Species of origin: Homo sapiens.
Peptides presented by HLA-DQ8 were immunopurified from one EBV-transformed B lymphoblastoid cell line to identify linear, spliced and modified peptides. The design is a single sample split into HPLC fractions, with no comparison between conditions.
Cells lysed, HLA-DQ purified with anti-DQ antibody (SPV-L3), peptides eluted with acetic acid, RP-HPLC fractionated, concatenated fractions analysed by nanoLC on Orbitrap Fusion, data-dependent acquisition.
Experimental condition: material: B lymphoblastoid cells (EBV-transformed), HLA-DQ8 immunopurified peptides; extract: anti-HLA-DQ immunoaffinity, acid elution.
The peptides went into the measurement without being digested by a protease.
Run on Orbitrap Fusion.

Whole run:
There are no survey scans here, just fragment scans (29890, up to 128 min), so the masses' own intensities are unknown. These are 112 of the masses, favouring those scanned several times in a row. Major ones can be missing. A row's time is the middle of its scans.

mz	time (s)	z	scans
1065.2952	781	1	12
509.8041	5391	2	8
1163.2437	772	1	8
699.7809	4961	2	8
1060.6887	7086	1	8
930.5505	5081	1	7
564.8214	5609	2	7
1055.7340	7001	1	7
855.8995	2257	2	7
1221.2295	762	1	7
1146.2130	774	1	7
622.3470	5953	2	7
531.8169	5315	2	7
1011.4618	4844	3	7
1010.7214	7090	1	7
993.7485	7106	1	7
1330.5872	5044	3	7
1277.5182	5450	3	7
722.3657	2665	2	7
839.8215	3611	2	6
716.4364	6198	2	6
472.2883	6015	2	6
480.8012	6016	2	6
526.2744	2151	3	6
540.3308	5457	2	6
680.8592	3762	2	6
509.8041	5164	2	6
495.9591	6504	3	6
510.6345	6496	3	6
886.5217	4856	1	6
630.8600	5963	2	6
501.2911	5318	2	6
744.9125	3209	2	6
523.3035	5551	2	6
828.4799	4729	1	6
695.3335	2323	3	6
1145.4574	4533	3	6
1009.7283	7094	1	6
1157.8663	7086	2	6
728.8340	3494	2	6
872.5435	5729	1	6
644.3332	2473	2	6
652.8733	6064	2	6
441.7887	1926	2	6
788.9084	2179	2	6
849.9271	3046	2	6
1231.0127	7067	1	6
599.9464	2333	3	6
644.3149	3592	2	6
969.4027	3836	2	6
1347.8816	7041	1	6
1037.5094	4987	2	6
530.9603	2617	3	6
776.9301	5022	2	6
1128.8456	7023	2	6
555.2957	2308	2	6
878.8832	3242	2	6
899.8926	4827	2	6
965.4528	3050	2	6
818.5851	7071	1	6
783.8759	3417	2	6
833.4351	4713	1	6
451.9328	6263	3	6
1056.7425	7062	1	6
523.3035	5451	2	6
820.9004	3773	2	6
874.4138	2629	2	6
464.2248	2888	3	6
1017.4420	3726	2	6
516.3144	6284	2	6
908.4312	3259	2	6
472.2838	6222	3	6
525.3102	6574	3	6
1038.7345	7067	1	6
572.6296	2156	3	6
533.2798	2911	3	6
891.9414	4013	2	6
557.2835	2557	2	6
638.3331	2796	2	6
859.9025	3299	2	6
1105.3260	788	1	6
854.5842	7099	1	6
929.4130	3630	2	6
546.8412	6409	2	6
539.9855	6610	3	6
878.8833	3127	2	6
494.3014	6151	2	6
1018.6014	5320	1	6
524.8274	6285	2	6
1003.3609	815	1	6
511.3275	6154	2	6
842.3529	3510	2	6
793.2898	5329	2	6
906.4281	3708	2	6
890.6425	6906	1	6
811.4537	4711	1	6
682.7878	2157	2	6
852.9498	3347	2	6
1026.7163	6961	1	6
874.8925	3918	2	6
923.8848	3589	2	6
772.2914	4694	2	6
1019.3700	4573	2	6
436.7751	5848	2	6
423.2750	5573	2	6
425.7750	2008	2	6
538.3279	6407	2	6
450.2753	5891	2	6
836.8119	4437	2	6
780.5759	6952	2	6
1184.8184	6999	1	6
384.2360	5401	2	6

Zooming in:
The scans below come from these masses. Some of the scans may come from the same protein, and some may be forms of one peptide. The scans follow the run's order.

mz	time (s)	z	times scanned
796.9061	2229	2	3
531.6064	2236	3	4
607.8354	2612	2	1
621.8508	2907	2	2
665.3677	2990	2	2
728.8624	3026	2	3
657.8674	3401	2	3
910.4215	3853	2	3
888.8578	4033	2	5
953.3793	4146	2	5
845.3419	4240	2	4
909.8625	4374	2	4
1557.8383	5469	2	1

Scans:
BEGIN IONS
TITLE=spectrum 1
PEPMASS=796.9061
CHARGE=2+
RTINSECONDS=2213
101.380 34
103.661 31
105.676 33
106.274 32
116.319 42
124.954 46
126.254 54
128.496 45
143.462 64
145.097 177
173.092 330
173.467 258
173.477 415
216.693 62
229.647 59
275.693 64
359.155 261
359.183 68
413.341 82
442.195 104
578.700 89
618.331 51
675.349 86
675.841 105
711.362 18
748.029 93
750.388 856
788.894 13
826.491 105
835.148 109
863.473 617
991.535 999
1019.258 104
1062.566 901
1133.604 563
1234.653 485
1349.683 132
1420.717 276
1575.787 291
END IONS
Fragment annotation:
a2 145.097
b2 173.092
b4 359.155
b5-H2O 442.195
y12^2 675.349
y6 750.388
y7 863.473
y8 991.535
y9 1062.566
y10 1133.604
y11 1234.653
y12 1349.683
y13 1420.717
ID: TAADTAAQISKRKCE - 99%
Source protein: HLA class I histocompatibility antigen, alpha chain G (HLA-G, P17693)

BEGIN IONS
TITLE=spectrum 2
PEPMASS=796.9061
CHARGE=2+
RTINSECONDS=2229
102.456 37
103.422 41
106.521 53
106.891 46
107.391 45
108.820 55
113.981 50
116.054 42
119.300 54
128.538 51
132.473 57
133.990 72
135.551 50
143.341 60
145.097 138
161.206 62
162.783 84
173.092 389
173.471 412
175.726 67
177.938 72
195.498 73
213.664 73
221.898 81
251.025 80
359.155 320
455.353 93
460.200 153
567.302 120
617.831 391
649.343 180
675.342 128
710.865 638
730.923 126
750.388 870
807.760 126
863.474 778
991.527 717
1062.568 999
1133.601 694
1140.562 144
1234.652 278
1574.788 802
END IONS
Same precursor as scan 1 and at about the same time. Shared peaks include that scan's b4, y6, y7, y8, y9, y10, y11 and y12^2.
Fragment annotation:
a2 145.097
b2 173.092
b4 359.155
b5 460.200
y10^2 567.302
y11^2 617.831
y12^2 675.342
y13^2 710.865
y6 750.388
y7 863.474
y8 991.527
y9 1062.568
y10 1133.601
y11 1234.652
ID: TAADTAAQISKRKCE - 99%
Source protein: HLA class I histocompatibility antigen, alpha chain G (HLA-G, P17693)

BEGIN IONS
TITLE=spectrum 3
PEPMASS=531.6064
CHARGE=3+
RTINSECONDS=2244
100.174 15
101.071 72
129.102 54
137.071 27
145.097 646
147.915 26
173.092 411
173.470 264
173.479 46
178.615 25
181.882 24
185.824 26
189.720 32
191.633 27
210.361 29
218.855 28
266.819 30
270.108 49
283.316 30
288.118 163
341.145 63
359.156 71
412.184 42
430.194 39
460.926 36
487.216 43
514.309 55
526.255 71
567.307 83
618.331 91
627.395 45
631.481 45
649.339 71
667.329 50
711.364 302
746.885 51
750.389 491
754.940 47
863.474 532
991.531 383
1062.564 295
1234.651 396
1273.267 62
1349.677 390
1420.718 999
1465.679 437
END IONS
Same neutral mass as scan 1, at another charge. Recurring here: scan 1's b4, y6, y7, y8, y9, y11, y12 and y13.
Fragment annotation:
imm Q 101.071
a2 145.097
b2 173.092
int(ADT-H2O) 270.108
int(ADT) 288.118
b4-H2O 341.145
b4 359.156
y10^2 567.307
y6 750.389
y7 863.474
y8 991.531
y9 1062.564
y11 1234.651
y12 1349.677
y13 1420.718
ID: TAADTAAQISKRKCE - 99%
Source protein: HLA class I histocompatibility antigen, alpha chain G (HLA-G, P17693)

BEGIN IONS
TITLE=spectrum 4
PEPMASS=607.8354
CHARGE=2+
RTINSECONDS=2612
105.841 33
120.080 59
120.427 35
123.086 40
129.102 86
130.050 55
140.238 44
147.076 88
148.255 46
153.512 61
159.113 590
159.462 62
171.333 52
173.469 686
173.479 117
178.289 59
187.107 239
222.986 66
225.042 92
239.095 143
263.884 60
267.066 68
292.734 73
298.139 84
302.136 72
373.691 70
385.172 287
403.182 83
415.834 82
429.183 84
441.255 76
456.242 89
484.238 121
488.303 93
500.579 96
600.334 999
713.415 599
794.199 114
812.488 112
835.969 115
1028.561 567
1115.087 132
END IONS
Fragment annotation:
a2 159.113
b2 187.107
b3 302.136
b4-H2O 385.172
b4 403.182
b5-H2O 484.238
y6 600.334
y7 713.415
y8 812.488
y10 1028.561
ID: SVDTVIPAGEKV - 90%
Source protein: Peptidyl-glycine alpha-amidating monooxygenase (PAM, P19021)

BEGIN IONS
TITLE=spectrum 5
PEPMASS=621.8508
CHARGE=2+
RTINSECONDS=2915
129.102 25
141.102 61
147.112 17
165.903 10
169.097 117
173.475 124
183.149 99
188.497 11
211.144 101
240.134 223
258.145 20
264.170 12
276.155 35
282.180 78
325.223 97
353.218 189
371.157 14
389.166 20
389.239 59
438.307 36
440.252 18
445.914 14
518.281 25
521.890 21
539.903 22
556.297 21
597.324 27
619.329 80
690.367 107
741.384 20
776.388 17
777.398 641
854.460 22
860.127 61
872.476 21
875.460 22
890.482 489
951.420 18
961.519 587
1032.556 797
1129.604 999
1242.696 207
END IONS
Fragment annotation:
y1-H2O 129.102
int(PA-CO) 141.102
y1 147.112
int(PA) 169.097
a2 183.149
b2 211.144
int(PAA) 240.134
y2-H2O 258.145
b3-H2O 264.170
y2 276.155
b3 282.180
a4 325.223
b4 353.218
int(SATE) 389.166
y3 389.239
int(PAALS) 440.252
y4 518.281
y11-H2O^2 556.297
y5 619.329
y6 690.367
y7 777.398
b9 854.460
y8-H2O 872.476
y8 890.482
y9 961.519
y10 1032.556
y11 1129.604
precursor 1242.696
ID: LPAALSATEIEK - 99%
Source protein: Tumor necrosis factor receptor superfamily member 17 (TNFRSF17, Q02223)

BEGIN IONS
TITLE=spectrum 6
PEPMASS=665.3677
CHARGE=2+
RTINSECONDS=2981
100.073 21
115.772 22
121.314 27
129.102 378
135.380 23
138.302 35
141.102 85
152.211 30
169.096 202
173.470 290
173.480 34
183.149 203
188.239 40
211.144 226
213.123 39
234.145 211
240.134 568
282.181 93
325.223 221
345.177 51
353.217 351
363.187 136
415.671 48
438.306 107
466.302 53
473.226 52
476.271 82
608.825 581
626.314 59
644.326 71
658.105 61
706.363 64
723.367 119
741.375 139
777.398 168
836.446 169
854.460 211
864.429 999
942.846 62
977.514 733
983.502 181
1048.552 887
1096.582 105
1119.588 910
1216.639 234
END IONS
Relative to scan 5, this peptide measures about 87.03 Da heavier. Shared peaks include that scan's b2, b3, b4 and b9. Shifted by that mass: scan 5's y1 to 234.145 (y2 here), y2 to 363.187 (y3 here), y3 to 476.271 (y4 here), y5 to 706.363 (y6 here), y6 to 777.398 (y7 here).
Fragment annotation:
int(PA-CO) 141.102
int(PA) 169.096
a2 183.149
b2 211.144
y2 234.145
int(PAA) 240.134
b3 282.181
a4 325.223
y3-H2O 345.177
b4 353.217
y3 363.187
a5 438.306
b5 466.302
int(TEIE) 473.226
y4 476.271
y12^2 608.825
y6 706.363
y7 777.398
b9-H2O 836.446
b9 854.460
y8 864.429
y9 977.514
y10 1048.552
b11 1096.582
y11 1119.588
y12 1216.639
ID: LPAALSATEIEKS - 99%
Source protein: Tumor necrosis factor receptor superfamily member 17 (TNFRSF17, Q02223)

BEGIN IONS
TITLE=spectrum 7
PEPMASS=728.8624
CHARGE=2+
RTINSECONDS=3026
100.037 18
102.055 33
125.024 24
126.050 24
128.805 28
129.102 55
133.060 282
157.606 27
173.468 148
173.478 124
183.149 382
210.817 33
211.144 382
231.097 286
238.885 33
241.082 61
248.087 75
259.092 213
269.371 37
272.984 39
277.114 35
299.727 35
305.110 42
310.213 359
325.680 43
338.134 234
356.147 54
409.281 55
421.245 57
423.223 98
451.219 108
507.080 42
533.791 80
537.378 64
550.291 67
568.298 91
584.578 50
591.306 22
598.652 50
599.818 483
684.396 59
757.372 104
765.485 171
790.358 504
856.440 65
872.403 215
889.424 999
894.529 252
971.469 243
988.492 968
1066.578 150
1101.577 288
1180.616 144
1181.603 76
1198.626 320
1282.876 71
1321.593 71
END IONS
Fragment annotation:
a1 102.055
y1 133.060
int(PL-CO) 183.149
int(PL) 211.144
a2 231.097
b2-H2O 241.082
y2 248.087
b2 259.092
y3 305.110
int(PLV) 310.213
b3-H2O 338.134
b3 356.147
int(PLVV) 409.281
b4-H2O 451.219
int(PLVVK) 537.378
b5-H2O 550.291
b5 568.298
y11-NH3^2 591.306
y11^2 599.818
y7 790.358
y8-NH3 872.403
y8 889.424
b8 894.529
y9-NH3 971.469
y9 988.492
y10 1101.577
y11-H2O 1180.616
y11-NH3 1181.603
y11 1198.626
ID: EEPLVVKVEEGDN - 99%
Source protein: B-lymphocyte antigen CD19 (CD19, P15391)

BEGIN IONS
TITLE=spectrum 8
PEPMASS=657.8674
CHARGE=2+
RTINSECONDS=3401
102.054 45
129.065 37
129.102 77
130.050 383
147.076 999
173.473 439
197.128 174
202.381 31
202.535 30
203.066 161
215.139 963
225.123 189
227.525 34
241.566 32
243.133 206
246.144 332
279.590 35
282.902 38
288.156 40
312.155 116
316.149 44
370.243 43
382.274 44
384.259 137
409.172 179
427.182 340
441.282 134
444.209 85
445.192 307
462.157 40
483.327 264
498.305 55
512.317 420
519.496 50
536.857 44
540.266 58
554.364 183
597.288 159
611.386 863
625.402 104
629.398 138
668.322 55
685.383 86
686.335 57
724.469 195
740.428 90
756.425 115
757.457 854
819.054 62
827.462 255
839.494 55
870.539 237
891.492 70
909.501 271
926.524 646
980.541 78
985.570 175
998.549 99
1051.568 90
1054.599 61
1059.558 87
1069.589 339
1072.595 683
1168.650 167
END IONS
Fragment annotation:
a1 102.054
y1-H2O 129.065
y1-NH3 130.050
y1 147.076
int(SD) 203.066
a2 215.139
b2-H2O 225.123
b2 243.133
y2 246.144
b3-H2O 312.155
int(ISD) 316.149
int(IGAK) 370.243
int(AKIA) 384.259
b4-H2O 427.182
b4 445.192
b5-H2O 540.266
b6-H2O 597.288
y6 629.398
b7-H2O 668.322
b7 686.335
y8-NH3 740.428
y8 757.457
y9 870.539
b9-H2O 909.501
b10-H2O 980.541
y10 985.570
b10 998.549
b11-H2O 1051.568
y11-H2O 1054.599
b11 1069.589
y11 1072.595
b12 1168.650
ID: EISDIGAKIAAVQ - 99%
Source protein: Cochlin (COCH, O43405)

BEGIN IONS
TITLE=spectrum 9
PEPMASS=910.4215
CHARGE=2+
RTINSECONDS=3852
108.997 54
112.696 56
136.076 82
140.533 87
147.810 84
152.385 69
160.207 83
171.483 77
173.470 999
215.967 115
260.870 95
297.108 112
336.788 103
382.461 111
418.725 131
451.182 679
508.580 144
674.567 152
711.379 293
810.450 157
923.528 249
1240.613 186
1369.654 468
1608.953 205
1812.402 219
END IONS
Fragment annotation:
imm Y 136.076
y2 297.108
y4 451.182
b7 711.379
b8 810.450
b9 923.528
b12 1240.613
b13 1369.654
ID: [+42.0106]-ATRSPGVVISDDEPGYD - 90%
Source protein: Hypoxanthine-guanine phosphoribosyltransferase (HPRT1, P00492)

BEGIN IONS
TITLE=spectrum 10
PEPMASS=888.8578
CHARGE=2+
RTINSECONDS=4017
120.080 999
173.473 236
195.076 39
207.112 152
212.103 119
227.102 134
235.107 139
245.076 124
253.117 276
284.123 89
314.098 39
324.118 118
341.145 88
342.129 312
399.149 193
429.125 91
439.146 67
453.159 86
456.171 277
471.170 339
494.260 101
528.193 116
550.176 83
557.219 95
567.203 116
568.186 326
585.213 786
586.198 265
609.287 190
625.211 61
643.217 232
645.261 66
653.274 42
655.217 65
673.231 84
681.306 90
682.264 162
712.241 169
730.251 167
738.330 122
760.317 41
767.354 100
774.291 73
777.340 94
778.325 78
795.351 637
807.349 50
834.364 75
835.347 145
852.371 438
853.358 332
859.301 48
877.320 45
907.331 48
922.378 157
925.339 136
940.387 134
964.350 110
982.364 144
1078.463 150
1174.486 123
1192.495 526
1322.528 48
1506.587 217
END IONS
Fragment annotation:
imm F 120.080
b2-NH3 195.076
b2 212.103
int(PE) 227.102
y2-H2O 235.107
int(ED) 245.076
y2 253.117
int(GPE) 284.123
b3-NH3 324.118
b3 341.145
int(PED) 342.129
int(GPED) 399.149
b4-NH3 439.146
b4 456.171
int(PEDE) 471.170
int(PLGPE) 494.260
a5 557.219
b5-H2O 567.203
b5-NH3 568.186
b5 585.213
int(PEDED) 586.198
int(PLGPED) 609.287
int(PEDEDS) 673.231
int(PEDEPL) 681.306
b6 682.264
a7 767.354
b7-H2O 777.340
b7-NH3 778.325
b7 795.351
b8-H2O 834.364
b8-NH3 835.347
b8 852.371
y8-H2O 907.331
y8 925.339
y9-H2O 964.350
y9 982.364
b10 1078.463
y11-H2O 1174.486
y11 1192.495
b12 1322.528
b14-H2O 1506.587
ID: NPEDEPLGPEDEDSFS - 99%
Source protein: B-lymphocyte antigen CD19 (CD19, P15391)

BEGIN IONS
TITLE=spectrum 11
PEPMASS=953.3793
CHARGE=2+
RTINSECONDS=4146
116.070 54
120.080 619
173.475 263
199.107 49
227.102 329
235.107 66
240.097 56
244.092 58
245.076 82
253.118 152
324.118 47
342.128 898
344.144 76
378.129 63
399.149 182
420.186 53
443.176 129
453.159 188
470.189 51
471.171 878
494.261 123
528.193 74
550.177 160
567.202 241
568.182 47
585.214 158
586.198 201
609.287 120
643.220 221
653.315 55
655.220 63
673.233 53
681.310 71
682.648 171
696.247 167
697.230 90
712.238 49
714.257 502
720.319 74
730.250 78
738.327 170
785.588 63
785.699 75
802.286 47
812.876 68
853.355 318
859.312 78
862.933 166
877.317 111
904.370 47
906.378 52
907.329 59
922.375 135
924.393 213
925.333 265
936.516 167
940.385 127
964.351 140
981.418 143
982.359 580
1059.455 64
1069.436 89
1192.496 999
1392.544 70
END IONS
Compared with scan 10, the neutral mass is about 129.04 Da heavier. Recurring here: that scan's y2, y8, y9 and y11. Shifted by that mass: that scan's b3 to 470.189 (b4 here), b4 to 585.214 (b5 here), b5 to 714.257 (b6 here), b7 to 924.393 (b8 here), b8 to 981.418 (b9 here).
Fragment annotation:
imm F 120.080
int(PE-CO) 199.107
int(PE) 227.102
y2-H2O 235.107
b2 244.092
int(ED) 245.076
y2 253.118
b3-NH3 324.118
int(PED) 342.128
int(GPED) 399.149
b4-NH3 453.159
b4 470.189
int(PEDE) 471.171
int(PLGPE) 494.261
b5-H2O 567.202
b5-NH3 568.182
b5 585.214
int(PEDED) 586.198
int(PLGPED) 609.287
int(PEDEDS) 673.233
int(PEDEPL) 681.310
b6-H2O 696.247
b6-NH3 697.230
b6 714.257
b8-H2O 906.378
y8-H2O 907.329
b8 924.393
y8 925.333
y9-H2O 964.351
b9 981.418
y9 982.359
y11 1192.496
ID: ENPEDEPLGPEDEDSFS - 90%
Source protein: B-lymphocyte antigen CD19 (CD19, P15391)

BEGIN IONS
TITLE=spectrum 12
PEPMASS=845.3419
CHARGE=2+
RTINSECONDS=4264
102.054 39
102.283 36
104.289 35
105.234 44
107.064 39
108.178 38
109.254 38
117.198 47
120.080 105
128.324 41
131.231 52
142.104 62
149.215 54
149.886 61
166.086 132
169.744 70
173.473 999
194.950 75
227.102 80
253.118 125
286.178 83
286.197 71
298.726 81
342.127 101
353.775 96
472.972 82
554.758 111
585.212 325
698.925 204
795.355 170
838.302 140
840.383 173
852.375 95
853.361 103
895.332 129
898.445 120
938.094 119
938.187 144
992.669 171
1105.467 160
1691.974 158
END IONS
Relative to scan 10, the neutral mass is about 87.03 Da lighter. Shared peaks include scan 10's b5, b7 and b8. Moved by the same mass: that scan's y2 to 166.086 (y1 here), y8 to 838.302 (y7 here), y9 to 895.332 (y8 here), y11 to 1105.467 (y10 here).
Fragment annotation:
imm E 102.054
imm F 120.080
y1 166.086
y2 253.118
int(PED) 342.127
b5 585.212
b7 795.355
y7 838.302
b8 852.375
y8 895.332
y10 1105.467
ID: NPEDEPLGPEDEDSF - 90%
Source protein: B-lymphocyte antigen CD19 (CD19, P15391)

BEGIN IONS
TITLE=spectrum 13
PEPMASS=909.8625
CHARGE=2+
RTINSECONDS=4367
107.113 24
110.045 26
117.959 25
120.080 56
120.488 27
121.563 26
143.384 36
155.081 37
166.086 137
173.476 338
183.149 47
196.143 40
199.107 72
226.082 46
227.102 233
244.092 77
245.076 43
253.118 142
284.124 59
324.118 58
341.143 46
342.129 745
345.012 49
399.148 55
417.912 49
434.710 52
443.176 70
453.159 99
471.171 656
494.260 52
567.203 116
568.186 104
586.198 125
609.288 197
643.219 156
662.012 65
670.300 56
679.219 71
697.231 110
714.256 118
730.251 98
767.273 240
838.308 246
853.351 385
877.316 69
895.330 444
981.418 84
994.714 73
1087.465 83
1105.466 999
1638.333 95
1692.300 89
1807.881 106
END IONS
Against scan 11, the neutral mass is about 87.03 Da lighter. The peaks in common include that scan's b2, b6 and b9. Shifted by that mass: that scan's y2 to 166.086 (y1 here), y8 to 838.308 (y7 here), y9 to 895.330 (y8 here), y11 to 1105.466 (y10 here).
Fragment annotation:
imm F 120.080
int(GP) 155.081
y1 166.086
int(PE-CO) 199.107
b2-H2O 226.082
int(PE) 227.102
b2 244.092
int(ED) 245.076
y2 253.118
int(GPE) 284.124
b3-NH3 324.118
b3 341.143
int(PED) 342.129
int(GPED) 399.148
b4-NH3 453.159
int(PEDE) 471.171
int(PLGPE) 494.260
b5-H2O 567.203
b5-NH3 568.186
int(PEDED) 586.198
int(PLGPED) 609.288
b6-NH3 697.231
b6 714.256
y7 838.308
y8-H2O 877.316
y8 895.330
b9 981.418
y10-H2O 1087.465
y10 1105.466
ID: ENPEDEPLGPEDEDSF - 90%
Source protein: B-lymphocyte antigen CD19 (CD19, P15391)

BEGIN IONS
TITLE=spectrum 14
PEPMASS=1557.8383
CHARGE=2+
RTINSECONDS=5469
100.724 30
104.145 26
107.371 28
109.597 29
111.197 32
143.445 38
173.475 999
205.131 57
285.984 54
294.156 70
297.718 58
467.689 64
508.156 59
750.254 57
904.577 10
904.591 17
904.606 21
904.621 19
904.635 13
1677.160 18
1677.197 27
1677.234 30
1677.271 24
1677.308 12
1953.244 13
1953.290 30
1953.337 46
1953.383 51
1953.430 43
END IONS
Fragment annotation: none
ID: no confident match

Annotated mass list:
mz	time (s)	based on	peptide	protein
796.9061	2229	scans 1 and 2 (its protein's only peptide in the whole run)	TAADTAAQISKRKCE	HLA-G (rests on one peptide)
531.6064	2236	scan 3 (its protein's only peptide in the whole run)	TAADTAAQISKRKCE	HLA-G (rests on one peptide)
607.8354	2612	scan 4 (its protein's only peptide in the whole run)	SVDTVIPAGEKV	PAM (rests on one peptide)
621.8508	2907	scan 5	LPAALSATEIEK	TNFRSF17
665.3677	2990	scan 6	LPAALSATEIEKS	TNFRSF17
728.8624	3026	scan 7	EEPLVVKVEEGDN	CD19
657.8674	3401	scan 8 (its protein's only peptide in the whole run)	EISDIGAKIAAVQ	COCH (rests on one peptide)
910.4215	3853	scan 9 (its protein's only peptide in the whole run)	[+42.0106]-ATRSPGVVISDDEPGYD	HPRT1 (rests on one peptide)
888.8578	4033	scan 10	NPEDEPLGPEDEDSFS	CD19
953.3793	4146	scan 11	ENPEDEPLGPEDEDSFS	CD19
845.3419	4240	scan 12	NPEDEPLGPEDEDSF	CD19
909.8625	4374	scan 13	ENPEDEPLGPEDEDSF	CD19
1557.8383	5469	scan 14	unknown	-

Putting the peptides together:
- Scans 5 and 6: 2 peptides of Tumor necrosis factor receptor superfamily member 17 (TNFRSF17, Q02223). These scans cover residues 168-180 of its 184 residues.
- Scans 7, 10, 11, 12 and 13: 5 peptides of B-lymphocyte antigen CD19 (CD19, P15391). These scans cover residues 21-33 and 440-456 of its 556 residues.